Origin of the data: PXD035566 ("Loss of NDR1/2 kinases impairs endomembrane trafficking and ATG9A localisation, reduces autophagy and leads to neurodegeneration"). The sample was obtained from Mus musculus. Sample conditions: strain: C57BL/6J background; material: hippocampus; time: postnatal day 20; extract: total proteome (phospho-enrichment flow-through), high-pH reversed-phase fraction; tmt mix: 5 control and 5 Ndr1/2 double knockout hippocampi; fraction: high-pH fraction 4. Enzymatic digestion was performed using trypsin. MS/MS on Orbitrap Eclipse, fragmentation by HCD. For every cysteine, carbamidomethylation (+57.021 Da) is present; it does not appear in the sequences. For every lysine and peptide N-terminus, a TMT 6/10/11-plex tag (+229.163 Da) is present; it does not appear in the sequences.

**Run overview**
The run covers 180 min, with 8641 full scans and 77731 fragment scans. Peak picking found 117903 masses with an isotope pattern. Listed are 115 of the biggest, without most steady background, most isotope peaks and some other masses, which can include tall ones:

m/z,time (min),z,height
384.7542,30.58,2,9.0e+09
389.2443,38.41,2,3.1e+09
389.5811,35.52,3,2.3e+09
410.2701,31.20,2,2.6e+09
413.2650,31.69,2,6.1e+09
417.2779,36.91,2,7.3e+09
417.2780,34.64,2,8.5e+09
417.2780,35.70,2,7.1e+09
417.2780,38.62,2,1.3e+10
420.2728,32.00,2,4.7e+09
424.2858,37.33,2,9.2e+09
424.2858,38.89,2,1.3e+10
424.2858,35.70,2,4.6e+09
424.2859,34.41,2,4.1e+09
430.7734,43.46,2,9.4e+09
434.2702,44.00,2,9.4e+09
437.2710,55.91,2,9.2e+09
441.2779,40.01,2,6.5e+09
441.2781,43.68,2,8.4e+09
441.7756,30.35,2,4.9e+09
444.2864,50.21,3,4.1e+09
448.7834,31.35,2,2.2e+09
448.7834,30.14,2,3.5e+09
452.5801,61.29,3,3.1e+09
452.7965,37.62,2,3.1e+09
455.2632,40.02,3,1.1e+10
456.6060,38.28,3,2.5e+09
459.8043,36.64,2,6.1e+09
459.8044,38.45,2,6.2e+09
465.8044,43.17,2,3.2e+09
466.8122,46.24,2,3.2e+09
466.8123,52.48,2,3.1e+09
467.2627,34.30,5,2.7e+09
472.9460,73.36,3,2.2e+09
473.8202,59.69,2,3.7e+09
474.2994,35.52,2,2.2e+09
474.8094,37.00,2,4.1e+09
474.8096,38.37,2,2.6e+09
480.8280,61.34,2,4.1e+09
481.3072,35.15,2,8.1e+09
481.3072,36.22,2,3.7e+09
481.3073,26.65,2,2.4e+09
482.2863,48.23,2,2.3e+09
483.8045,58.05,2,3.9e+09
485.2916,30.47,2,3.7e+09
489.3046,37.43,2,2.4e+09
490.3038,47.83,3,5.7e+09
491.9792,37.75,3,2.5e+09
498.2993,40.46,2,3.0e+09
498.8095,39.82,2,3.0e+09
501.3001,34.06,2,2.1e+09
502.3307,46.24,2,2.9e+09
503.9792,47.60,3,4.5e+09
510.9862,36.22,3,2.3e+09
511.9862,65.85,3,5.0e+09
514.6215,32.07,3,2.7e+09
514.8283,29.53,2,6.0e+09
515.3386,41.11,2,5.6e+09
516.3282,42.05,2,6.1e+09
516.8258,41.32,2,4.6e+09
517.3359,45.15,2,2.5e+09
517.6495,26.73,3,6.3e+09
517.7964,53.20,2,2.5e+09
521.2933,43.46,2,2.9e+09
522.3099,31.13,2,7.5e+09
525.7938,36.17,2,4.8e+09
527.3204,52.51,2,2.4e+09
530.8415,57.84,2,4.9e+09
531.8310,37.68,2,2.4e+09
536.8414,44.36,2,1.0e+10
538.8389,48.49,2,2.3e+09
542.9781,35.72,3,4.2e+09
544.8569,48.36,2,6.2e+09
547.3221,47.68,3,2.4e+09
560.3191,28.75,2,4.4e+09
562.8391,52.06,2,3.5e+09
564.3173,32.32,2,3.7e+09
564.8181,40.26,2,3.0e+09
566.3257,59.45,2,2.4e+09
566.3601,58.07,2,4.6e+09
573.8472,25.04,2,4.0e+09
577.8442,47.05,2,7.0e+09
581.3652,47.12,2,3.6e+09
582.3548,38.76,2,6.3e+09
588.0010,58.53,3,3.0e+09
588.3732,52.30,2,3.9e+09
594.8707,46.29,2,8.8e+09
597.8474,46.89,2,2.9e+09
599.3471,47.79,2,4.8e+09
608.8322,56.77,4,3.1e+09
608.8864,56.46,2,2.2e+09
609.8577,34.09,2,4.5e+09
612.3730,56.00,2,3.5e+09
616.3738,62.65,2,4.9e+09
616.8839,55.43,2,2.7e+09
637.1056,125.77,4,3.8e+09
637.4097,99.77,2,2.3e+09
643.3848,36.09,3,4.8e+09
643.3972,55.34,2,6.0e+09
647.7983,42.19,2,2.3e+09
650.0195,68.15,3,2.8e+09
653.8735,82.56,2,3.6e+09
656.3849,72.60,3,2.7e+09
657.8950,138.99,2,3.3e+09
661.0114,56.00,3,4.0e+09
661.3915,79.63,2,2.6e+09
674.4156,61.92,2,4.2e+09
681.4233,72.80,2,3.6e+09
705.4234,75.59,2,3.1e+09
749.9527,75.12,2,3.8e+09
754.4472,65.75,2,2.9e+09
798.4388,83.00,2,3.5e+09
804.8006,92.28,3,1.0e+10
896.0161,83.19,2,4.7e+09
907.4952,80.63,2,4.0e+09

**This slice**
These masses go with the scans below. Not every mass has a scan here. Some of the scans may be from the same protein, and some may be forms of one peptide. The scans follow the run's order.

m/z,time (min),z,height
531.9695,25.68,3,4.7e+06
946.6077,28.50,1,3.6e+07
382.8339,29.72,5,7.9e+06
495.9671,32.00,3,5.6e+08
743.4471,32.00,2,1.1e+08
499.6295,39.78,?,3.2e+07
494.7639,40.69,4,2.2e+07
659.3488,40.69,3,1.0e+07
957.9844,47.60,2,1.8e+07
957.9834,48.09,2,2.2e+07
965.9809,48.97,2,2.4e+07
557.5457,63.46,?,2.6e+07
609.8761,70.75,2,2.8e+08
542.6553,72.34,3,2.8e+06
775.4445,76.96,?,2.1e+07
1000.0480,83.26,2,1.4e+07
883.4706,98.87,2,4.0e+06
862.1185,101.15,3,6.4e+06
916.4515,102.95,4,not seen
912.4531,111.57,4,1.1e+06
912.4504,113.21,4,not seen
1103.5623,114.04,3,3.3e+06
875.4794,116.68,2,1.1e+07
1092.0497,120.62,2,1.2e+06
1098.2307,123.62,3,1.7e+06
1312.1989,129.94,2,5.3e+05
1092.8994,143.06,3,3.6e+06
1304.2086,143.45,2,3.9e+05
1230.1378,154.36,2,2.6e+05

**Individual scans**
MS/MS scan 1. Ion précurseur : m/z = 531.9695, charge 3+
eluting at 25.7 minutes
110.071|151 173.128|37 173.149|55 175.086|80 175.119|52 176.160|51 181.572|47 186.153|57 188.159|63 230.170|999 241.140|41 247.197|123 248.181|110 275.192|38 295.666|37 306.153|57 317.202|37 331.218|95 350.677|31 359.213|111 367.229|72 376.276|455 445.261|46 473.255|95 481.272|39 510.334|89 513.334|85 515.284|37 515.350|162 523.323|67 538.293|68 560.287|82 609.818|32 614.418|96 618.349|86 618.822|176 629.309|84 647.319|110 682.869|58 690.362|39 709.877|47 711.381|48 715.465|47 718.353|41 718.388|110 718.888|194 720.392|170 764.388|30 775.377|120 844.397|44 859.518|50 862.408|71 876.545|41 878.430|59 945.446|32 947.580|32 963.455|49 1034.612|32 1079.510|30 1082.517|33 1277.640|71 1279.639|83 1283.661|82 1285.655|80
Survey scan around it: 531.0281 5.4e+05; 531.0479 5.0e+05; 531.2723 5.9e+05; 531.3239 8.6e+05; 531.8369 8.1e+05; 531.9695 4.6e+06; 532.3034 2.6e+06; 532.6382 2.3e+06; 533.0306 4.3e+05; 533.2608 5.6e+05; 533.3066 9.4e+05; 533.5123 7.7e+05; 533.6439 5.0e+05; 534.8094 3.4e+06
Peak identities: y1 +K = 376.276, y6 = 876.545, y7 +A = 947.580, y8 +S = 1034.612, y10 2+ +NS = 618.349, b1 +E = 359.213, b2 +N = 473.255, b3 +S = 560.287, b4 +S = 647.319, b5 +A = 718.353, b6 +G = 775.377, b7 +S = 862.408, b8 +T = 963.455, b10 2+ +VR = 609.818, y2-NH3 = 515.350, y3-NH3 = 614.418, y4-NH3 = 715.465, y6-NH3 = 859.518, b4-H2O = 629.309, b7-H2O = 844.397, b8-H2O = 945.446, a1 = 331.218, a2 = 445.261, a5 = 690.362, tag ion = 230.170
ID: ENSSAGSTVRK, 99%
Source protein: A-kinase anchor protein SPHKAP (Sphkap, Q6NSW3)

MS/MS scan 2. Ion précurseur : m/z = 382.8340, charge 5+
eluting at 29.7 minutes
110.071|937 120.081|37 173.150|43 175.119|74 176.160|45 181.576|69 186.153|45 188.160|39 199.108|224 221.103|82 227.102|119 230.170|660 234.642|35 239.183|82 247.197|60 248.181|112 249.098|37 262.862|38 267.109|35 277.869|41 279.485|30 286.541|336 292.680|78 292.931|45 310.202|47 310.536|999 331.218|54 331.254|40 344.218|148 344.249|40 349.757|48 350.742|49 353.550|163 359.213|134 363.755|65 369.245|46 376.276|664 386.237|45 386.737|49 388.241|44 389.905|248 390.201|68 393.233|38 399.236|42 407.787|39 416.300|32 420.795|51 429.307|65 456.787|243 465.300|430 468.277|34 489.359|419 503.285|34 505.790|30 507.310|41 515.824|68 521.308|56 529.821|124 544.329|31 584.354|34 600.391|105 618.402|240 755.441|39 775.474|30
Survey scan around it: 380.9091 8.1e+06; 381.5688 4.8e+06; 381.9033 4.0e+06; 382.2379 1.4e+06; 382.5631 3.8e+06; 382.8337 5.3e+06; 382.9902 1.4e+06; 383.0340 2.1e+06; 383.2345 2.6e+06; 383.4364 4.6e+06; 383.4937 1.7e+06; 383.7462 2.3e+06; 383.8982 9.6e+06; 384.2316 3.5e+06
Peak identities: y1 +K = 376.276, y2 +L = 489.359, y3 +E = 618.402, b3 2+ +RKA = 407.787, b4 2+ +D = 465.300, b4 3+ = 310.536, b5 2+ +E = 529.821, b5 3+ = 353.550, b6 3+ +H = 399.236, y3-H2O = 600.391, b2-NH3 2+ = 363.755, b4-NH3 2+ = 456.787, b5-NH3 2+ = 521.308, PE-CO internal = 199.108, PE internal = 227.102, EH-H2O internal = 249.098, EH internal = 267.109, KAD internal = 544.329, H immonium = 110.071, tag ion = 230.170
ID: RKADEHPELK, 99%
Source protein: A-kinase anchor protein SPHKAP (Sphkap, Q6NSW3)

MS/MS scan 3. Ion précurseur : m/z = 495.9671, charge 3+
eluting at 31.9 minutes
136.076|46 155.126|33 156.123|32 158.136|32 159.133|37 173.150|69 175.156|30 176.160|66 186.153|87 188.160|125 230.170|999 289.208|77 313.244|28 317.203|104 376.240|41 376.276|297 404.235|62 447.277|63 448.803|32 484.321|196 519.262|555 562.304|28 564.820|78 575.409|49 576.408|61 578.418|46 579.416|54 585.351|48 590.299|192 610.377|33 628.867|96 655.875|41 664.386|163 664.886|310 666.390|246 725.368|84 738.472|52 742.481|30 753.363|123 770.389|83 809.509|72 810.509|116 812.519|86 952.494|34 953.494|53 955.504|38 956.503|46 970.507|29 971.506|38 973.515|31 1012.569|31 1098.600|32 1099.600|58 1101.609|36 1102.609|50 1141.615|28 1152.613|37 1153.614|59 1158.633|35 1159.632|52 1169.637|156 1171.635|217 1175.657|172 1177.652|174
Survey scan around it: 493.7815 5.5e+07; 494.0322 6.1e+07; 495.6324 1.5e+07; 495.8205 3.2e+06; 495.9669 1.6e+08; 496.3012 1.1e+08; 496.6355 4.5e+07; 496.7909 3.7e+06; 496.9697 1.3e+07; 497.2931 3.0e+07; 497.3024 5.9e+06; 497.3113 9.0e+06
Peak identities: y1 +K = 376.276, y3 2+ +YK = 448.803, y4 2+ +A = 484.321, y6 2+ +SD = 585.351, b1 +S = 317.203, b2 +S = 404.235, b3 +D = 519.262, b4 +A = 590.299, b5 +Y = 753.363, a1 = 289.208, a2 = 376.240, a4 = 562.304, a5 = 725.368, Y immonium = 136.076, tag ion = 230.170
ID: SSDAYKK, 99%
Source protein: Synaptosomal-associated protein 25 (Snap25, P60879)

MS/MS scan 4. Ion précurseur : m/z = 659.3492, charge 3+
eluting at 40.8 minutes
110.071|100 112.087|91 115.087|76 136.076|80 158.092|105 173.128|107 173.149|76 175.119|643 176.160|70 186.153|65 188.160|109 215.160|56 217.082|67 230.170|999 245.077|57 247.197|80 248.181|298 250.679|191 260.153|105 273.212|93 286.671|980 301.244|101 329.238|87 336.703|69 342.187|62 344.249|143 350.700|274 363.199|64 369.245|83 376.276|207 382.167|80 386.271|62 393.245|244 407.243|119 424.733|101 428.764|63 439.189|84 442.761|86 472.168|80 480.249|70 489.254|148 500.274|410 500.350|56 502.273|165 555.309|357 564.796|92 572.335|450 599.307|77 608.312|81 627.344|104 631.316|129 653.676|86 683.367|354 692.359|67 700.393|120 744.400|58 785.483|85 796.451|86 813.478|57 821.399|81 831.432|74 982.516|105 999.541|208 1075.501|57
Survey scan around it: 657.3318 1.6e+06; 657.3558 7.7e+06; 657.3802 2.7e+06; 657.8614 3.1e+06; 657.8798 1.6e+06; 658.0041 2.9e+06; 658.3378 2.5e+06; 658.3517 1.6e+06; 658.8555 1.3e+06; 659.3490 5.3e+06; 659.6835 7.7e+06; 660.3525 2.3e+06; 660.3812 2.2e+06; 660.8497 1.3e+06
Peak identities: y1 +R = 175.119, y4 2+ +STR = 260.153, y7 2+ +SLE = 424.733, y8 2+ +E = 489.254, b1 +R = 386.271, b3 +AD = 572.335, b3 2+ = 286.671, b4 +Q = 700.393, b4 2+ = 350.700, b5 +L = 813.478, b5 2+ = 407.243, b6 2+ +A = 442.761, b7 +D = 999.541, b7 2+ = 500.274, b8 2+ +E = 564.796, b9 2+ +S = 608.312, y1-NH3 = 158.092, y4-NH3 = 502.273, y5-NH3 = 631.316, y6-NH3 = 744.400, y7-NH3 = 831.432, y8-H2O 2+ = 480.249, y9-NH3 = 1075.501, b3-NH3 = 555.309, b4-NH3 = 683.367, b4-NH3 2+ = 342.187, b5-NH3 = 796.451, b7-NH3 = 982.516, b9-H2O 2+ = 599.307, a5 = 785.483, p-NH3 3+ = 653.676, ES internal = 217.082, DE internal = 245.077, R-NH3 immonium = 112.087, tag ion = 230.170
ID: RADQLADESLESTRR, 99%
Source protein: Synaptosomal-associated protein 25 (Snap25, P60879)

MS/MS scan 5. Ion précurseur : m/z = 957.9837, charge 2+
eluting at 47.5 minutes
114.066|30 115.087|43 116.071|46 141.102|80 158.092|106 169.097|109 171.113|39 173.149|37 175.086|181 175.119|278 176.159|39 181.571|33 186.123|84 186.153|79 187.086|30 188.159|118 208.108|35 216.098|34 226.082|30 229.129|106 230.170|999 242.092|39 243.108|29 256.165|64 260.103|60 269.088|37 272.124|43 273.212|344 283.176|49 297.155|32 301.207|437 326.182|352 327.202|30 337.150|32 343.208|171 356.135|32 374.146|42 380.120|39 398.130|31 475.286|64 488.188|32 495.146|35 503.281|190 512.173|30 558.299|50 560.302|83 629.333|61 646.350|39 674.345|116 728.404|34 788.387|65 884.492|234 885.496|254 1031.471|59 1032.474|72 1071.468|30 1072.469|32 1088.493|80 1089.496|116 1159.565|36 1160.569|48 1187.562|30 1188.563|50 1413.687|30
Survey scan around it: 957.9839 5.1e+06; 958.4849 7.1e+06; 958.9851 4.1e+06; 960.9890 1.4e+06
Peak identities: y1 +R = 175.119, y3 +PA = 343.208, y5 +SQ = 558.299, y6 +A = 629.333, y7 +V = 728.404, y9 +GV = 884.492, b1 +A = 301.207, b2 +W[+15.9949] = 503.281, b3 +G = 560.302, b4 +N = 674.345, b5 +N = 788.387, b7 +QD = 1031.471, b8 +G = 1088.493, b9 +V = 1187.562, y1-NH3 = 158.092, y2-NH3 = 229.129, y3-NH3 = 326.182, b8-NH3 = 1071.468, a1 = 273.212, a2 = 475.286, a4 = 646.350, a9 = 1159.565, PA-CO internal = 141.102, PA internal = 169.097, VA internal = 171.113, SQ internal = 216.098, NQ internal = 243.108, GVV internal = 256.165, W[+15.9949]G internal = 260.103, DGV internal = 272.124, QPA internal = 297.155, GVVA internal = 327.202, W[+15.9949]GN internal = 374.146, W[+15.9949]GNN internal = 488.188, tag ion = 230.170, y9 iso1 = 885.496, b7 iso1 = 1032.474, b8-NH3 iso1 = 1072.469, a9 iso1 = 1160.569
ID: AW[+15.9949]GNNQDGVVASQPAR, 90%
Source protein: Synaptosomal-associated protein 25 (Snap25, P60879)

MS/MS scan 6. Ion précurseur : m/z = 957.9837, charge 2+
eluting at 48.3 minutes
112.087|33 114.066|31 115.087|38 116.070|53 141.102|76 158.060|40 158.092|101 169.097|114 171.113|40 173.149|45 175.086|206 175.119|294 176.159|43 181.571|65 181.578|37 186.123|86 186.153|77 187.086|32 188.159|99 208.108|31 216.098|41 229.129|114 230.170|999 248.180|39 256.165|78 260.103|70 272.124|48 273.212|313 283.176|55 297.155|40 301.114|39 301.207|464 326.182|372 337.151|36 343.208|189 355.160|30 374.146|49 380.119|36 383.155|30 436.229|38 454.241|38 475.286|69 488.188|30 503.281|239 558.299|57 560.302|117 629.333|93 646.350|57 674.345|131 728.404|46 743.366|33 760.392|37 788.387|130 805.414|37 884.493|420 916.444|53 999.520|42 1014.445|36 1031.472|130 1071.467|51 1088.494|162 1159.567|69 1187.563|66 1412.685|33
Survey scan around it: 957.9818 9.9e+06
The same precursor as scan 5. Shared peaks include that scan's b8, b9, y1, y3, y5, y6, y7 and y9.
Peak identities: y1 +R = 175.119, y3 +PA = 343.208, y5 +SQ = 558.299, y6 +A = 629.333, y7 +V = 728.404, y9 +GV = 884.493, y10 +D = 999.520, y14 = 1412.685, b1 +A = 301.207, b2 +W[+15.9949] = 503.281, b3 +G = 560.302, b4 +N = 674.345, b5 +N = 788.387, b6 +Q = 916.444, b7 +D = 1031.472, b8 +G = 1088.494, b9 +V = 1187.563, y1-NH3 = 158.092, y2-NH3 = 229.129, y3-NH3 = 326.182, y4-NH3 = 454.241, b7-NH3 = 1014.445, b8-NH3 = 1071.467, a1 = 273.212, a2 = 475.286, a4 = 646.350, a5 = 760.392, a9 = 1159.567, PA-CO internal = 141.102, PA internal = 169.097, VA internal = 171.113, SQ internal = 216.098, GVV internal = 256.165, W[+15.9949]G internal = 260.103, DGV internal = 272.124, QPA internal = 297.155, QDG internal = 301.114, W[+15.9949]GN internal = 374.146, W[+15.9949]GNN internal = 488.188, R-NH3 immonium = 112.087, tag ion = 230.170
ID: AW[+15.9949]GNNQDGVVASQPAR, 90%
Source protein: Synaptosomal-associated protein 25 (Snap25, P60879)

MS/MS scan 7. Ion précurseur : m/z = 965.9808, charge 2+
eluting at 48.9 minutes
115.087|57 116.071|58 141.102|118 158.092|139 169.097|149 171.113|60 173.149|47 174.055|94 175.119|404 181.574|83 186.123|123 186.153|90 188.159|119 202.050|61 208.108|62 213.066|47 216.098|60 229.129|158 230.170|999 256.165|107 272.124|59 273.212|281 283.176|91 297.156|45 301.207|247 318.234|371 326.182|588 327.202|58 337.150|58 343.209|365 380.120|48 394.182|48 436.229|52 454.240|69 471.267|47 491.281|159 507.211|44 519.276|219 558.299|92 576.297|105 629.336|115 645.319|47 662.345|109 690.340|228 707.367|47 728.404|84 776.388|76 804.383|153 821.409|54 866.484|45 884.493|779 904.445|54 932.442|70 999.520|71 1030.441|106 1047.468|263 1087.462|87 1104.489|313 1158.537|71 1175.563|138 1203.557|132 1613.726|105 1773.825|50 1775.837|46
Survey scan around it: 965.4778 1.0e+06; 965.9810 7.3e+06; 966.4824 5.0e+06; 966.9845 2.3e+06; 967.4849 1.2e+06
Compared with scan 5, the neutral mass is about 15.99 Da heavier. Shared peaks include that scan's b1, y1, y3, y5, y6, y7 and y9. Shifted by that mass: scan 5's b2 to 519.276, b3 to 576.297, b4 to 690.340, b5 to 804.383, b7 to 1047.468.
Peak identities: y1 +R = 175.119, y3 +PA = 343.209, y4 +Q = 471.267, y5 +S = 558.299, y6 +A = 629.336, y7 +V = 728.404, y9 +GV = 884.493, y10 +D = 999.520, b1 +A = 301.207, b2 +W[+31.9898] = 519.276, b3 +G = 576.297, b4 +N = 690.340, b5 +N = 804.383, b6 +Q = 932.442, b7 +D = 1047.468, b8 +G = 1104.489, b9 +V = 1203.557, y1-NH3 = 158.092, y2-NH3 = 229.129, y3-NH3 = 326.182, y4-NH3 = 454.240, y9-H2O = 866.484, y15-NH3 = 1613.726, b7-NH3 = 1030.441, b8-NH3 = 1087.462, a1 = 273.212, a2 = 491.281, a4 = 662.345, a5 = 776.388, a6 = 904.445, a9 = 1175.563, PA-CO internal = 141.102, PA internal = 169.097, VA internal = 171.113, SQ internal = 216.098, GVV internal = 256.165, DGV internal = 272.124, QPA internal = 297.156, GVVA internal = 327.202, tag ion = 230.170
ID: AW[+31.9898]GNNQDGVVASQPAR, 90%
Source protein: Synaptosomal-associated protein 25 (Snap25, P60879)

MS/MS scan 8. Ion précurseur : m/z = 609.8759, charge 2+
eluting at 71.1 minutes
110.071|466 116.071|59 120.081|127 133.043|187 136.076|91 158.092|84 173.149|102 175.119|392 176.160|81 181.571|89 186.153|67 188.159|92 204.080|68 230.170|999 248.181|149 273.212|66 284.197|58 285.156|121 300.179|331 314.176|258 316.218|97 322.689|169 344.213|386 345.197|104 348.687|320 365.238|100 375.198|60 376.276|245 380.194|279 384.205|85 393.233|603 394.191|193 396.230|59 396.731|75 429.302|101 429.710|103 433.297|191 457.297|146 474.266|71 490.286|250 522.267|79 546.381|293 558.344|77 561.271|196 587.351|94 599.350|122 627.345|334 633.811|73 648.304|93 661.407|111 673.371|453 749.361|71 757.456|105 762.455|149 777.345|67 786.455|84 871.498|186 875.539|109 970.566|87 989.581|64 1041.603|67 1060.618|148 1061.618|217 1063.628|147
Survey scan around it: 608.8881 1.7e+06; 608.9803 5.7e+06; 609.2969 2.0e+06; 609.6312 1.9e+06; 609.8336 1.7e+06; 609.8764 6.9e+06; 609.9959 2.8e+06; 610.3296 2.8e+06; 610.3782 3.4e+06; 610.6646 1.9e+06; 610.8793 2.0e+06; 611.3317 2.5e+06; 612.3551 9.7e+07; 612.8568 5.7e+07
Peak identities: y1 +K = 376.276, y2 +G = 433.297, y3 +L = 546.381, y4 +D = 661.407, y5 +T = 762.455, y6 +L = 875.539, b1 +N = 344.213, b2 +L = 457.297, b3 +T = 558.344, b4 +D = 673.371, b5 +L = 786.455, a1 = 316.218, a2 = 429.302, tag ion = 230.170
ID: NLTDLGK, 99%
Source protein: Synaptosomal-associated protein 25 (Snap25, P60879)
Probably co-isolated: DTDSEEEIREAFR/3 at m/z 609.30, with y1 = 175.119, y4 = 522.267, b3 = 561.271, b4 = 648.304, b5 = 777.345

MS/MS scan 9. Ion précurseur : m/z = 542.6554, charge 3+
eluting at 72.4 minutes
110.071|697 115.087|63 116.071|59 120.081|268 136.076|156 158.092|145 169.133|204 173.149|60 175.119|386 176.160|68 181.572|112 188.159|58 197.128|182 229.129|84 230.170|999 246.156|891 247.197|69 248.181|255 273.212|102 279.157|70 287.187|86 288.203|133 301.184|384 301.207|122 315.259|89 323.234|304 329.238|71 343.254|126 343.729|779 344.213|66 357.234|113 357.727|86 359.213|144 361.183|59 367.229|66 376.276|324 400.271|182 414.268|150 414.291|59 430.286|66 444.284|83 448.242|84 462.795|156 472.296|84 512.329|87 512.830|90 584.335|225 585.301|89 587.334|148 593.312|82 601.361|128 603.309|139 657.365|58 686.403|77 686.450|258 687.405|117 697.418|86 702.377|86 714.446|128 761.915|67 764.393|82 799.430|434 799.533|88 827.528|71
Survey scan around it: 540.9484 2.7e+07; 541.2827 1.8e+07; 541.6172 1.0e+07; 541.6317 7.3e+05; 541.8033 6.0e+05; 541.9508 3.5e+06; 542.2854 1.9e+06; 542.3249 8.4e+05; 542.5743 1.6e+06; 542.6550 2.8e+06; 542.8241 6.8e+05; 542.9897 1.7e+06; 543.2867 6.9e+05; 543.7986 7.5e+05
Peak identities: y1 +R = 175.119, y2 +A = 246.156, y3 +D = 361.183, y5 +LE = 603.309, y6 +V = 702.377, y7 +P = 799.430, b3 +RTN = 601.361, b3 2+ = 301.184, b4 +I = 714.446, b4 2+ = 357.727, b5 +I = 827.528, b5 2+ = 414.268, b6 2+ +P = 462.795, b7 2+ +V = 512.329, y1-NH3 = 158.092, y2-NH3 = 229.129, y5-H2O = 585.301, b3-NH3 = 584.335, b4-NH3 = 697.418, a4 = 686.450, a5 = 799.533, tag ion = 230.170, b7 2+ iso1 = 512.830
ID: RTNIIPVLEDAR, 70%; RTNIIPVIEDAR, 30%
Source protein: RNA 2'-O-methyltransferase FBLL1 (Fbll1, Q80WS3) (or a close relative)

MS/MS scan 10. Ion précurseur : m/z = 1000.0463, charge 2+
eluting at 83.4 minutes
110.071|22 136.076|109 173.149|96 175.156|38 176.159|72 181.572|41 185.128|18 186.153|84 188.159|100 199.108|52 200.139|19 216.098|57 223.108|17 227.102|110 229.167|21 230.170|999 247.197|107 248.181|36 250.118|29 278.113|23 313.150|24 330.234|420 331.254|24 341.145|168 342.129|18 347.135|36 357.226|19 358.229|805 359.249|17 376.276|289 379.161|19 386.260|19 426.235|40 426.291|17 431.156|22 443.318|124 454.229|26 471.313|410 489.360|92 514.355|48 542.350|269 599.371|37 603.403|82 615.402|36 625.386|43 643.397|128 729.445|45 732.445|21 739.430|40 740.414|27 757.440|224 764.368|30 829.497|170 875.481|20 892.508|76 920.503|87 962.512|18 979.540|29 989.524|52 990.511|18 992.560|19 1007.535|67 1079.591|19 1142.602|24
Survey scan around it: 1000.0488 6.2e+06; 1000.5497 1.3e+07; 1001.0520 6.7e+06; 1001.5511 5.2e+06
Peak identities: y1 +K = 376.276, y2 +I = 489.360, y3 +N = 603.403, y4 +E = 732.445, y5 +P = 829.497, y6 +Y = 992.560, y7 +S = 1079.591, b1 +Q = 358.229, b2 +L = 471.313, b3 +A = 542.350, b4 +T = 643.397, b5 +N = 757.440, b6 +Y = 920.503, b7 +S = 1007.535, y1-NH3 = 359.249, b4-H2O = 625.386, b5-H2O = 739.430, b5-NH3 = 740.414, b7-H2O = 989.524, b7-NH3 = 990.511, a1 = 330.234, a2 = 443.318, a3 = 514.355, a4 = 615.402, a5 = 729.445, a6 = 892.508, a7 = 979.540, LA internal = 185.128, PE-CO internal = 199.108, TN internal = 216.098, PE internal = 227.102, NY-CO internal = 250.118, NY internal = 278.113, PEN internal = 341.145, TNY internal = 379.161, PENI internal = 454.229, Y immonium = 136.076, tag ion = 230.170
ID: QLATNYSYPENIK, 99%
Source protein: A-kinase anchor protein SPHKAP (Sphkap, Q6NSW3)

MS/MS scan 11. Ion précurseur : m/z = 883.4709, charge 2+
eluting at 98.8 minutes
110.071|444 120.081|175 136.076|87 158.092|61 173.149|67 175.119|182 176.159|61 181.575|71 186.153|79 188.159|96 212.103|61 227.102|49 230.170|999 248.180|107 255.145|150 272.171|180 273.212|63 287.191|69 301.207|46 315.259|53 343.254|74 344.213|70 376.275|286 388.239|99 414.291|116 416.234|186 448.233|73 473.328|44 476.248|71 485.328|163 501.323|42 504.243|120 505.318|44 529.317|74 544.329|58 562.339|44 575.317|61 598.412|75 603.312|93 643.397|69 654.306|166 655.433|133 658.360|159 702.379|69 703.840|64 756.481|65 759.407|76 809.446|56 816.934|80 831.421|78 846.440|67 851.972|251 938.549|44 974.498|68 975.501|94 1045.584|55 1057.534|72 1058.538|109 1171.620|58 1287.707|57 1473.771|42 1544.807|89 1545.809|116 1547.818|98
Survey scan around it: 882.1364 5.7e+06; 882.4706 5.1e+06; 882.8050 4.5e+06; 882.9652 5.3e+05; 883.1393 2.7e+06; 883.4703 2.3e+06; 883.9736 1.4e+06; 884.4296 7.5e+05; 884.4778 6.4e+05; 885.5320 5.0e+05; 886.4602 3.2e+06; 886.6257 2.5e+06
Peak identities: y1 +R = 175.119, y2 +P = 272.171, b1 +G = 287.191, b2 +E = 416.234, b3 +L = 529.317, b4 +E = 658.360, b5 +T = 759.407, b6 +S = 846.440, b7 +Q = 974.498, y1-NH3 = 158.092, y2-NH3 = 255.145, b8-CH4SO = 1057.534, a2 = 388.239, a3 = 501.323, F immonium = 120.081, tag ion = 230.170
ID: GELETSQM[+15.9949]LFIPR, 99%
Source protein: A-kinase anchor protein SPHKAP (Sphkap, Q6NSW3)

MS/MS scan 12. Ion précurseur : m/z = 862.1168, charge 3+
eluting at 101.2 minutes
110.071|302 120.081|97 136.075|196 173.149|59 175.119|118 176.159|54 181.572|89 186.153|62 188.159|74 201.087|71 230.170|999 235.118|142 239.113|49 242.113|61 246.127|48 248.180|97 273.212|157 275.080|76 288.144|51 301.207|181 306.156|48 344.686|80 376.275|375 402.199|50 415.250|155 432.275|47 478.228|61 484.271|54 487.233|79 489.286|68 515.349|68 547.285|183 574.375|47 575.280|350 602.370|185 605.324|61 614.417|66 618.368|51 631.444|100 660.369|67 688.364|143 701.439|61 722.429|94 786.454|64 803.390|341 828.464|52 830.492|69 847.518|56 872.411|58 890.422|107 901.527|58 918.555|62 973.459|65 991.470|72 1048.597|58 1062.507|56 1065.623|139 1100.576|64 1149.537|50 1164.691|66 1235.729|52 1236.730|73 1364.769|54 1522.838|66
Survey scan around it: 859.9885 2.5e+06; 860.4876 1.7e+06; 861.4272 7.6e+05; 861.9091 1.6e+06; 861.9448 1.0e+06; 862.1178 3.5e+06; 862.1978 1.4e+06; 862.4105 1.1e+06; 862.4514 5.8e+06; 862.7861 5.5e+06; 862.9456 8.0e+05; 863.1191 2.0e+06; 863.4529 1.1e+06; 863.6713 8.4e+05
Peak identities: y1 +K = 376.275, y3 +VR = 631.444, y5 +SE = 847.518, y6 +A = 918.555, y7 +F = 1065.623, y8 +V = 1164.691, y9 +A = 1235.729, y9 2+ = 618.368, y10 +E = 1364.769, y12 +SA = 1522.838, b1 +A = 301.207, b2 +N = 415.250, b3 +C = 575.280, b4 +I = 688.364, b5 +D = 803.390, b6 +S = 890.422, b7 +T = 991.470, b8 +A = 1062.507, b9 +S = 1149.537, y2-NH3 = 515.349, y3-NH3 = 614.417, y5-NH3 = 830.492, y6-NH3 = 901.527, y7-NH3 = 1048.597, b6-H2O = 872.411, b7-H2O = 973.459, a1 = 273.212, a3 = 547.285, a4 = 660.369, AE internal = 201.087, NC internal = 275.080, F immonium = 120.081, tag ion = 230.170, y9 iso1 = 1236.730
ID: ANCIDSTASAEAVFASEVRK, 99%
Source protein: RNA 2'-O-methyltransferase FBLL1 (Fbll1, Q80WS3)
Probably co-isolated: QIIEDQSGHYIWVPSPEK/3 at m/z 862.13, with y3 = 602.370, y5 = 786.454, b5 = 828.464, b8 = 1100.576

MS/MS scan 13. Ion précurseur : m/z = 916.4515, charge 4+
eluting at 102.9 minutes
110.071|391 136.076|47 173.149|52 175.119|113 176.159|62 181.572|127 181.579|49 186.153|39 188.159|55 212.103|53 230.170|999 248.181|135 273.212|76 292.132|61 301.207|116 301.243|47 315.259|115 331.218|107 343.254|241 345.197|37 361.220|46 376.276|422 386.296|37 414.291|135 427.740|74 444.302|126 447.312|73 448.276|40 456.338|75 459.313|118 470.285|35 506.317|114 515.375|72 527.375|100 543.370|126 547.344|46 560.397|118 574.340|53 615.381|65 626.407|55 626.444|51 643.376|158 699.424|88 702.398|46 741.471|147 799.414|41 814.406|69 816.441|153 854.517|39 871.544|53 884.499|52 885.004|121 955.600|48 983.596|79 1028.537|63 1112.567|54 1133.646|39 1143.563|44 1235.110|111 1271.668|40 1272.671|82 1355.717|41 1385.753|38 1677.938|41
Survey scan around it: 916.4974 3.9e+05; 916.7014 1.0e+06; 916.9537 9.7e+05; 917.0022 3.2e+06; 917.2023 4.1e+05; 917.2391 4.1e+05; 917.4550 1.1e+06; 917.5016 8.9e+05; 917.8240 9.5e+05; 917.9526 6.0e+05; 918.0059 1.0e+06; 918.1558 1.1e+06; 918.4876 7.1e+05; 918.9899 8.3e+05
Peak identities: y1 +K = 376.276, b1 +T = 331.218, b2 +L = 444.302, b3 +V = 543.370, y2-CH4SO = 459.313, y3-CH4SO = 574.340, y4-CH4SO = 702.398, y5-CH4SO = 816.441, y7-H2O = 1112.567, b4-CH4SO = 626.407, b6-CH4SO = 854.517, a3 = 515.375, H immonium = 110.071, tag ion = 230.170
ID: TLVM[+15.9949]LDEQGEQLDRVEEGMNHINQDM[+15.9949]K, 25%; TLVM[+15.9949]LDEQGEQLDRVEEGM[+15.9949]NHINQDMK, 20%; TLVMLDEQGEQLDRVEEGM[+15.9949]NHINQDM[+15.9949]K, 15%
Source protein: a variant or close relative of Synaptosomal-associated protein 25 (Snap25, P60879), if the peptide is right
Probably co-isolated: LLQDSSSPVDLAK/2 at m/z 916.03, with y2 = 447.312, b2 = 456.338, y3 = 560.397, b4 = 699.424, y6 = 871.544, b10 = 1271.668

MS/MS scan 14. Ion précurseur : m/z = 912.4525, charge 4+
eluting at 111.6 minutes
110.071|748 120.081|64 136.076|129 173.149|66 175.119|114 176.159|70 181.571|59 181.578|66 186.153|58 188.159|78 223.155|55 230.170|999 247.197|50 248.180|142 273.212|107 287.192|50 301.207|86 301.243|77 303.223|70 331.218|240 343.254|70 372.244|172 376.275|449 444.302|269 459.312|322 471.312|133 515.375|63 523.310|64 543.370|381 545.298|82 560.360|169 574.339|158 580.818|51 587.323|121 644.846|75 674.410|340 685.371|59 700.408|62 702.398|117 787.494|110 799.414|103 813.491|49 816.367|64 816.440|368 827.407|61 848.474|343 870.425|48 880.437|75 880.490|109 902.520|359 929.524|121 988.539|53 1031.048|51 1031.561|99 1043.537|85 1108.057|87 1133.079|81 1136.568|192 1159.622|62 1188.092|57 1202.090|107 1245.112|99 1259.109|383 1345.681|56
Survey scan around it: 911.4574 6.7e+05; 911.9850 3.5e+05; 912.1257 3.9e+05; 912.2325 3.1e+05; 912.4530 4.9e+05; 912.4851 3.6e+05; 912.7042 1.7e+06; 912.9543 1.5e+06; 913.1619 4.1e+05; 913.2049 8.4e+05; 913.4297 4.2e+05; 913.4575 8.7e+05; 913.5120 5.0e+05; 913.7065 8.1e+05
Peak identities: y1 +K = 376.275, y2 +M[+15.9949] = 523.310, y5 +NQD = 880.437, b1 +T = 331.218, b2 +L = 444.302, b3 +V = 543.370, b4 +M = 674.410, b5 +L = 787.494, b6 +D = 902.520, b7 +E = 1031.561, b8 +Q = 1159.622, b10 +GE = 1345.681, b16 2+ = 1043.537, b17 2+ +E = 1108.057, b18 2+ +G = 1136.568, b19 2+ +M = 1202.090, b20 2+ +N = 1259.109, y2-CH4SO = 459.312, y3-CH4SO = 574.339, y4-CH4SO = 702.398, y5-CH4SO = 816.440, y6-CH4SO = 929.524, a1 = 303.223, a3 = 515.375, H immonium = 110.071, tag ion = 230.170
ID: TLVMLDEQGEQLDRVEEGMNHINQDM[+15.9949]K, 99%
Source protein: a variant or close relative of Synaptosomal-associated protein 25 (Snap25, P60879)

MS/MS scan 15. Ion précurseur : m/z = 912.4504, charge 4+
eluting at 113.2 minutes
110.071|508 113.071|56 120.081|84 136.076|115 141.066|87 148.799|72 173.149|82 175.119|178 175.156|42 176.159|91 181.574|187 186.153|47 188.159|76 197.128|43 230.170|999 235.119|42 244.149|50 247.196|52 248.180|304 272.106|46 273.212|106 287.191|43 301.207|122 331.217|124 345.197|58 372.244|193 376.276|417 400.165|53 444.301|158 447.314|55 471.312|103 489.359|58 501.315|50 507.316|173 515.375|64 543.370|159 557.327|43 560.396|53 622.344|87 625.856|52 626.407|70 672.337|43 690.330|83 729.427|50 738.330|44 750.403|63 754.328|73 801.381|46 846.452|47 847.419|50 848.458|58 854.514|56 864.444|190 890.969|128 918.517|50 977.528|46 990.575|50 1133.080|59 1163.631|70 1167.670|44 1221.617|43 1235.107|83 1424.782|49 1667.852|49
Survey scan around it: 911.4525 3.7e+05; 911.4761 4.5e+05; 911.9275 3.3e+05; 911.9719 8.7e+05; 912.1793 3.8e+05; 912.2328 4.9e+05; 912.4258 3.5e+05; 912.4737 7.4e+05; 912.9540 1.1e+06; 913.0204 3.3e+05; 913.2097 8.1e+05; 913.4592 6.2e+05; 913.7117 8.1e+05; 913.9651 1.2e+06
The same precursor as scan 14, but 2 min later. A modification may sit on another residue here, which would move the fragments between the two sites. Shared peaks include that scan's b1, b2, b3 and y1.
Peak identities: y1 +K = 376.276, y2 +M = 507.316, y3 +D = 622.344, y4 +Q = 750.403, y5 +N = 864.444, y6 +I = 977.528, b1 +T = 331.217, b2 +L = 444.301, b3 +V = 543.370, b6 +M[+15.9949]LD = 918.517, y5-NH3 = 847.419, b4-CH4SO = 626.407, b6-CH4SO = 854.514, a3 = 515.375, H immonium = 110.071, tag ion = 230.170
ID: TLVM[+15.9949]LDEQGEQLDRVEEGMNHINQDMK, 85%
Source protein: a variant or close relative of Synaptosomal-associated protein 25 (Snap25, P60879)

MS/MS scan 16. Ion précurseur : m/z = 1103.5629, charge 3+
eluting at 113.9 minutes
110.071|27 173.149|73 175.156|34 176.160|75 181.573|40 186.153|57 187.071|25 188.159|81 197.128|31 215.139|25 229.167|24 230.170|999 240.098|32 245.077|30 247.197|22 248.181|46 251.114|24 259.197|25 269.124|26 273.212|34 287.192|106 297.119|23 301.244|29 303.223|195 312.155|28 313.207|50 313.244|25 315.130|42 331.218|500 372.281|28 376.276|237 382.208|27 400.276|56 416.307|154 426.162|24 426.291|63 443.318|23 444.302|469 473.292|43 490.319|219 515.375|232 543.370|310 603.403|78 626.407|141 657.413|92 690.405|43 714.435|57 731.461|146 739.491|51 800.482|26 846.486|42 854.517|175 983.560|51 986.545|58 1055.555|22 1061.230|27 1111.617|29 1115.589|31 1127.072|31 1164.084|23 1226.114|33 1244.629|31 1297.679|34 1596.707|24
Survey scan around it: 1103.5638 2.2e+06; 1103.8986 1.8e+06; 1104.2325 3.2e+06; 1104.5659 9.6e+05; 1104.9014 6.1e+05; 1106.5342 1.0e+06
Peak identities: y1 +K = 376.276, y2 +N = 490.319, y3 +I = 603.403, y4 +Q = 731.461, y5 +D = 846.486, b1 +T = 331.218, b2 +L = 444.302, b3 +V = 543.370, b4 +M[+15.9949] = 690.405, y2-NH3 = 473.292, y4-NH3 = 714.435, y7-CH4SO = 986.545, y8-CH4SO = 1115.589, y9-CH4SO = 1244.629, b2-H2O = 426.291, b4-CH4SO = 626.407, b5-CH4SO = 739.491, b6-CH4SO = 854.517, b7-CH4SO = 983.560, b8-CH4SO = 1111.617, b10-CH4SO = 1297.679, a1 = 303.223, a2 = 416.307, a3 = 515.375, GE internal = 187.071, DE internal = 245.077, EQG-H2O internal = 297.119, EQG internal = 315.130, tag ion = 230.170
ID: TLVM[+15.9949]LDEQGEQLERIEEGM[+15.9949]DQINK, 90%
Source protein: Synaptosomal-associated protein 25 (Snap25, P60879)

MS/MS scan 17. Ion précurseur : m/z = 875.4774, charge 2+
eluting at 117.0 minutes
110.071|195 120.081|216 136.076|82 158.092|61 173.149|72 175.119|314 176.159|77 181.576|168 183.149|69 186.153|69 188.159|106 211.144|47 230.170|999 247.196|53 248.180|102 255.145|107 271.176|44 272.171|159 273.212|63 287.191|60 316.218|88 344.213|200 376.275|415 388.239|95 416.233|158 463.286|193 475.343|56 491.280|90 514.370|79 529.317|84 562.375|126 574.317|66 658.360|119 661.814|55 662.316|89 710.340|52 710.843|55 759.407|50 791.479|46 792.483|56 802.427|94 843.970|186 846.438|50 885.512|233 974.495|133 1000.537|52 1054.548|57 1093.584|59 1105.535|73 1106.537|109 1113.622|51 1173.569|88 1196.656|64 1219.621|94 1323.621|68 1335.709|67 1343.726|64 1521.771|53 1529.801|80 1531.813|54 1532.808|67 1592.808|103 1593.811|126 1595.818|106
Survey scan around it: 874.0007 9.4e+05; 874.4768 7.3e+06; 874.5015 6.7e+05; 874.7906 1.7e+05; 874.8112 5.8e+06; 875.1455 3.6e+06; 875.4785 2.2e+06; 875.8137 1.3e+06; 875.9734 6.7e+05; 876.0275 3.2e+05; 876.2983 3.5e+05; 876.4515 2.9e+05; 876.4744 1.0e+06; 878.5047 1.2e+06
Relative to scan 11, the neutral mass is about 15.99 Da lighter. The peaks in common include scan 11's b2, b3, b4, b5, b6, b7, y1 and y2.
Peak identities: y1 +R = 175.119, y2 +P = 272.171, b1 +G = 287.191, b2 +E = 416.233, b3 +L = 529.317, b4 +E = 658.360, b5 +T = 759.407, b6 +S = 846.438, b7 +Q = 974.495, b8 +M = 1105.535, y1-NH3 = 158.092, y2-NH3 = 255.145, a2 = 388.239, F immonium = 120.081, tag ion = 230.170
ID: GELETSQMLFIPR, 99%
Source protein: A-kinase anchor protein SPHKAP (Sphkap, Q6NSW3)

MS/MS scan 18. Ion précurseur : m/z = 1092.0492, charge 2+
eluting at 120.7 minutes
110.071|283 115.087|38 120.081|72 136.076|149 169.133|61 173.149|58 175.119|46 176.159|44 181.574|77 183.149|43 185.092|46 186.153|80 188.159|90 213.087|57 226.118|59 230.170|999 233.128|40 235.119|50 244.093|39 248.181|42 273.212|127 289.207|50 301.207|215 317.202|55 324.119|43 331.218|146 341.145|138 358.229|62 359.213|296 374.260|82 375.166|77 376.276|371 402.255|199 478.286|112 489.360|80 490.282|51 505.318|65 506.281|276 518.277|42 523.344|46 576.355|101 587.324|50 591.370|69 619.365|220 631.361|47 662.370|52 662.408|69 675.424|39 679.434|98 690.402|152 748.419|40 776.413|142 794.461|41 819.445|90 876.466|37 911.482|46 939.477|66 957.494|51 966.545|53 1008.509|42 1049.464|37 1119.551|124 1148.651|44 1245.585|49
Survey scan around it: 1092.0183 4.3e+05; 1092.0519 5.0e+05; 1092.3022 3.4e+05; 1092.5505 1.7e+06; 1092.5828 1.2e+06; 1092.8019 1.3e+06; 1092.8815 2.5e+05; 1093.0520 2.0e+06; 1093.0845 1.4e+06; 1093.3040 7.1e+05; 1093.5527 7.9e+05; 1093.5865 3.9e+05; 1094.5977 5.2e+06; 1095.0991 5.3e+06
Peak identities: y1 +R = 175.119, b1 +S = 317.202, b3 +NS = 518.277, b4 +L = 631.361, a1 = 289.207, a3 = 490.282, Y immonium = 136.076, tag ion = 230.170
ID: SNSLLESTDYWLQNQR, 90%
Source protein: A-kinase anchor protein SPHKAP (Sphkap, Q6NSW3)

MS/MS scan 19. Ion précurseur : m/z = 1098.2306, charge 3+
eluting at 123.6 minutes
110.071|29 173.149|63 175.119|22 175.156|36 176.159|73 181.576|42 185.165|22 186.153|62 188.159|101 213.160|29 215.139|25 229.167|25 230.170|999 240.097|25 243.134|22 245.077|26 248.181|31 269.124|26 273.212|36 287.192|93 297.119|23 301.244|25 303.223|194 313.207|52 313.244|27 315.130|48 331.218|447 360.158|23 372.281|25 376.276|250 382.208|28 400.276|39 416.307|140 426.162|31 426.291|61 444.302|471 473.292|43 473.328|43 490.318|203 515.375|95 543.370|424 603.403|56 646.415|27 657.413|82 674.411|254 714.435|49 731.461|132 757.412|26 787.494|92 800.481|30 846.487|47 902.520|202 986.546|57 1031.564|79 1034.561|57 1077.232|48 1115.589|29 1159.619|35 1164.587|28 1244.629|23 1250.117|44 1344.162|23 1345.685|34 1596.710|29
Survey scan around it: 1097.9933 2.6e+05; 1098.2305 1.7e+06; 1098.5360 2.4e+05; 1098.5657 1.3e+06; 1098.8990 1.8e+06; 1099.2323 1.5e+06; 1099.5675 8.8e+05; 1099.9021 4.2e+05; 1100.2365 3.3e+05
Compared with scan 16, the neutral mass is about 16.00 Da lighter. The peaks in common include scan 16's b1, b2, b3, y1, y2, y3, y4 and y5. Shifted by that mass: scan 16's b4 to 674.411.
Peak identities: y1 +K = 376.276, y2 +N = 490.318, y3 +I = 603.403, y4 +Q = 731.461, y5 +D = 846.487, b1 +T = 331.218, b2 +L = 444.302, b3 +V = 543.370, b4 +M = 674.411, b5 +L = 787.494, b6 +D = 902.520, b7 +E = 1031.564, b8 +Q = 1159.619, b10 +GE = 1345.685, y2-NH3 = 473.292, y4-NH3 = 714.435, y7-CH4SO = 986.546, y8-CH4SO = 1115.589, y9-CH4SO = 1244.629, b2-H2O = 426.291, a1 = 303.223, a2 = 416.307, a3 = 515.375, a4 = 646.415, LV-CO internal = 185.165, LV internal = 213.160, LE-CO internal = 215.139, LE internal = 243.134, DE internal = 245.077, EQG-H2O internal = 297.119, EQG internal = 315.130, MLD internal = 360.158, tag ion = 230.170
ID: TLVMLDEQGEQLERIEEGM[+15.9949]DQINK, 99%
Source protein: Synaptosomal-associated protein 25 (Snap25, P60879)

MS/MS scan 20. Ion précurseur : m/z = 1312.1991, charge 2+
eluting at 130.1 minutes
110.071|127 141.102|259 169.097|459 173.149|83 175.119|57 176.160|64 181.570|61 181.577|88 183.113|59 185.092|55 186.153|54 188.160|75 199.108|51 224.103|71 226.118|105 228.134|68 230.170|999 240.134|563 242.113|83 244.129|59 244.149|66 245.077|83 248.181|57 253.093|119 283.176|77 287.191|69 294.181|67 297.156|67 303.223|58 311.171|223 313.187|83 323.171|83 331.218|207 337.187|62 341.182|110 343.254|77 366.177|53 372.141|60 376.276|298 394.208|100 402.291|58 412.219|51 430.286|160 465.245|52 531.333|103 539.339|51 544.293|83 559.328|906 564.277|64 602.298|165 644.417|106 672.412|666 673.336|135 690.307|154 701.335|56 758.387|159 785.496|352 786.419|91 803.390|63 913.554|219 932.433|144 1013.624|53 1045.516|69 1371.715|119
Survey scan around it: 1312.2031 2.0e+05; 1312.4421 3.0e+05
Peak identities: y1 +K = 376.276, b1 +G = 287.191, b4 +AED = 602.298, b5 +A = 673.336, b6 +L = 786.419, tag ion = 230.170
ID: GAEDALVTLNM[+15.9949]VPGVSVYGEK, 65%
Source protein: RNA 2'-O-methyltransferase FBLL1 (Fbll1, Q80WS3), if the peptide is right

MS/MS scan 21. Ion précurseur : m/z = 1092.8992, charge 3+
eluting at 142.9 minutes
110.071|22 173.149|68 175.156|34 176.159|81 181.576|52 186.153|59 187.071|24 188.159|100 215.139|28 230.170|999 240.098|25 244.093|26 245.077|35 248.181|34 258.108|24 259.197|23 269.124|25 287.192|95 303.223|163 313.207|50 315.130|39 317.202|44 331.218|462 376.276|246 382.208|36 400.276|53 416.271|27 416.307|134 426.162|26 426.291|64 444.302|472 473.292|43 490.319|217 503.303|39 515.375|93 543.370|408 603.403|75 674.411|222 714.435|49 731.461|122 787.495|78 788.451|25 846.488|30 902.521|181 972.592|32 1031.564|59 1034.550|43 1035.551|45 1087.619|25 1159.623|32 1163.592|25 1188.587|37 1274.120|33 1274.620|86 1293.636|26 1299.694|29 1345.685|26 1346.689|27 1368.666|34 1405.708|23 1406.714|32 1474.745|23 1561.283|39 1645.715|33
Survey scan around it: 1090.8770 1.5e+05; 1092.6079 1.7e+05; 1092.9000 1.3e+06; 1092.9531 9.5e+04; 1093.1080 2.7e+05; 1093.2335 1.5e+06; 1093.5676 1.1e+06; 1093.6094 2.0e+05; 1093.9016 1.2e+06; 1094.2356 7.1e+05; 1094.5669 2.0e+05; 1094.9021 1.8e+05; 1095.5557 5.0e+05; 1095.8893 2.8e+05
Compared with scan 19, this peptide measures about 15.99 Da lighter. Recurring here: that scan's b7, b8, b10, y1, y2, y3, y4 and y5.
Peak identities: y1 +K = 376.276, y2 +N = 490.319, y3 +I = 603.403, y4 +Q = 731.461, y5 +D = 846.488, y7 +GM = 1034.550, y8 +E = 1163.592, y10 +IE = 1405.708, b1 +T = 331.218, b2 +L = 444.302, b3 +V = 543.370, b4 +M = 674.411, b5 +L = 787.495, b6 +D = 902.521, b7 +E = 1031.564, b8 +Q = 1159.623, b10 +GE = 1345.685, y2-NH3 = 473.292, y4-NH3 = 714.435, y9-H2O = 1274.620, y20-NH3 2+ = 1293.636, b2-H2O = 426.291, a1 = 303.223, a2 = 416.307, a3 = 515.375, GE internal = 187.071, EQ-H2O internal = 240.098, DQ internal = 244.093, DE internal = 245.077, EQ internal = 258.108, EQG internal = 315.130, tag ion = 230.170, y7 iso1 = 1035.551, b10 iso1 = 1346.689, y10 iso1 = 1406.714
ID: TLVMLDEQGEQLERIEEGMDQINK, 99%
Source protein: Synaptosomal-associated protein 25 (Snap25, P60879)

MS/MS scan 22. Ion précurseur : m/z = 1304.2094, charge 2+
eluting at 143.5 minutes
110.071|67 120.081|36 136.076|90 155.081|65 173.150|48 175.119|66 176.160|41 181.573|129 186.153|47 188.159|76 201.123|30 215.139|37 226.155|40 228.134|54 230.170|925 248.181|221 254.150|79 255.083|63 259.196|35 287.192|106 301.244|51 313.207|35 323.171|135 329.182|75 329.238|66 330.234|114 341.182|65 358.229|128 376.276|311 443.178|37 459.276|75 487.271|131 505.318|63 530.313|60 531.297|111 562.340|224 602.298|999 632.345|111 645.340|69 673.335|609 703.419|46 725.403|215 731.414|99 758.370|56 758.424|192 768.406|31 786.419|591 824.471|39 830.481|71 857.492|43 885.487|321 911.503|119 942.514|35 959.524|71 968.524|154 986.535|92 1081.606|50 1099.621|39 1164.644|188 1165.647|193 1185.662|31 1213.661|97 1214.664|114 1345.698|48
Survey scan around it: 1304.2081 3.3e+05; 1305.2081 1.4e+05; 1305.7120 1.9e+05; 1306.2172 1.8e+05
Peak identities: y1 +K = 376.276, y2 +E = 505.318, y3 +G = 562.340, y4 +Y = 725.403, y5 +V = 824.471, y6 +S = 911.503, y9 +PGV = 1164.644, b1 +G = 287.192, b2 +A = 358.229, b3 +E = 487.271, b4 +D = 602.298, b5 +A = 673.335, b6 +L = 786.419, b7 +V = 885.487, b8 +T = 986.535, b9 +L = 1099.621, b10 +N = 1213.661, y16-NH3 2+ = 959.524, b6-H2O = 768.406, b8-H2O = 968.524, b9-H2O = 1081.606, a1 = 259.196, a2 = 330.234, a3 = 459.276, a5 = 645.340, a6 = 758.424, a7 = 857.492, a10 = 1185.662, PG internal = 155.081, VT internal = 201.123, TL internal = 215.139, LN internal = 228.134, VPG internal = 254.150, TLN internal = 329.182, PGVS internal = 341.182, Y immonium = 136.076, tag ion = 230.170, y9 iso1 = 1165.647, b10 iso1 = 1214.664
ID: GAEDALVTLNMVPGVSVYGEK, 99%
Source protein: RNA 2'-O-methyltransferase FBLL1 (Fbll1, Q80WS3)

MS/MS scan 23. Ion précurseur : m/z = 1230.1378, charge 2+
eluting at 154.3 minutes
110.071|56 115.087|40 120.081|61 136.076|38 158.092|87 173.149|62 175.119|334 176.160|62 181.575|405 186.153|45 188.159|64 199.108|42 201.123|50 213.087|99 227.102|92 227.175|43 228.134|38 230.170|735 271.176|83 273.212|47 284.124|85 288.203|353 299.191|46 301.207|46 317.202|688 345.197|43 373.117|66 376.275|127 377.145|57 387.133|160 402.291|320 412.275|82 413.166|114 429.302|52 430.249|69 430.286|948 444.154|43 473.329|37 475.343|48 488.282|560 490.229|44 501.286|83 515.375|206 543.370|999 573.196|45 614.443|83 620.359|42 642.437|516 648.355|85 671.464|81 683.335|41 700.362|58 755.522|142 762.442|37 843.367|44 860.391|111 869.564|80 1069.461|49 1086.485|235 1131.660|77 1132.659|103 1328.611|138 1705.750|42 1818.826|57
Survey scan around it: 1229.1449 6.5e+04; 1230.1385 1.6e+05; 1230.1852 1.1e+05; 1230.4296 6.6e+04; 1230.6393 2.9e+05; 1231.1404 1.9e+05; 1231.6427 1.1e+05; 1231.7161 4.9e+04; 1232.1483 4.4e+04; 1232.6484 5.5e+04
Peak identities: y1 +R = 175.119, y2 +L = 288.203, y4 +AE = 488.282, y6 +PD = 700.362, y7 +C = 860.391, y9 +PE = 1086.485, y11 +LE = 1328.611, b1 +S = 317.202, b2 +L = 430.286, b3 +L = 543.370, b4 +V = 642.437, b5 +I = 755.522, b6 +N = 869.564, b8 +FD = 1131.660, y1-NH3 = 158.092, y2-NH3 = 271.176, y6-NH3 = 683.335, y7-NH3 = 843.367, y9-NH3 = 1069.461, b2-H2O = 412.275, a2 = 402.291, a3 = 515.375, a4 = 614.443, EP-CO internal = 199.108, PD internal = 213.087, EP internal = 227.102, LL internal = 227.175, IN internal = 228.134, PDA internal = 284.124, CPD internal = 373.117, NFD internal = 377.145, PEC internal = 387.133, PDAE internal = 413.166, CPDA internal = 444.154, INFD internal = 490.229, F immonium = 120.081, tag ion = 230.170, b8 iso1 = 1132.659
ID: SLLVINFDLEPECPDAELR, 99%
Source protein: A-kinase anchor protein SPHKAP (Sphkap, Q6NSW3)

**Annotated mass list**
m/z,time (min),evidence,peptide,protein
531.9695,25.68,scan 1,ENSSAGSTVRK,Sphkap
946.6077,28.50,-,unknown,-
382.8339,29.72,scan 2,RKADEHPELK,Sphkap
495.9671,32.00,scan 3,SSDAYKK,Snap25
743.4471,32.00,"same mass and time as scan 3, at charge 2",SSDAYKK,Snap25
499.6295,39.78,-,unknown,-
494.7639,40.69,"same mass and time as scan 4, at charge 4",RADQLADESLESTRR,Snap25
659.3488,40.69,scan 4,RADQLADESLESTRR,Snap25
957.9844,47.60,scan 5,AW[+15.9949]GNNQDGVVASQPAR,Snap25
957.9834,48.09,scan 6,AW[+15.9949]GNNQDGVVASQPAR,Snap25
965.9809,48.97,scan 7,AW[+31.9898]GNNQDGVVASQPAR,Snap25
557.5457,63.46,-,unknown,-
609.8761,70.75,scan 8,NLTDLGK,Snap25
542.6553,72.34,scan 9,RTNIIPVLEDAR (I or L uncertain),Fbll1 (or a close relative)
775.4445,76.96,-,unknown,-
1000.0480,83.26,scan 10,QLATNYSYPENIK,Sphkap
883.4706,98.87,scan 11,GELETSQM[+15.9949]LFIPR,Sphkap
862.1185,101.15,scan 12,ANCIDSTASAEAVFASEVRK,Fbll1
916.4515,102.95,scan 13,TLVM[+15.9949]LDEQGEQLDRVEEGMNHINQDM[+15.9949]K (only a guess),"a variant or close relative of Snap25, if the peptide is right"
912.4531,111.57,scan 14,TLVMLDEQGEQLDRVEEGMNHINQDM[+15.9949]K,a variant or close relative of Snap25
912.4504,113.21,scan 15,TLVM[+15.9949]LDEQGEQLDRVEEGMNHINQDMK,a variant or close relative of Snap25
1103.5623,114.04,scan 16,TLVM[+15.9949]LDEQGEQLERIEEGM[+15.9949]DQINK,Snap25
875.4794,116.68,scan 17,GELETSQMLFIPR,Sphkap
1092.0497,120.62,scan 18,SNSLLESTDYWLQNQR,Sphkap
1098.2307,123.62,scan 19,TLVMLDEQGEQLERIEEGM[+15.9949]DQINK,Snap25
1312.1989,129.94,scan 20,GAEDALVTLNM[+15.9949]VPGVSVYGEK (uncertain),"Fbll1, if the peptide is right"
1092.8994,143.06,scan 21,TLVMLDEQGEQLERIEEGMDQINK,Snap25
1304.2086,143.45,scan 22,GAEDALVTLNMVPGVSVYGEK,Fbll1
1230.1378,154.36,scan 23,SLLVINFDLEPECPDAELR,Sphkap

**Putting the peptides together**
- Scans 1, 2, 10, 11, 17, 18 and 23: 6 peptides of A-kinase anchor protein SPHKAP (Sphkap, Q6NSW3). These scans cover residues 48-63, 315-340, 969-979, 990-999 and 1594-1612 of its 1687 residues.
- Scans 3, 4, 5, 6, 7, 8, 14, 15, 16, 19 and 21: 6 peptides of Synaptosomal-associated protein 25 (Snap25, P60879) or of its close relatives. Scan 13 may belong here too.
- Scans 9, 12 and 22: 3 peptides of RNA 2'-O-methyltransferase FBLL1 (Fbll1, Q80WS3). These scans cover residues 95-115, 201-212 and 260-279 of its 314 residues. 1 of the peptides could also come from a close relative. Scan 20 may belong here too.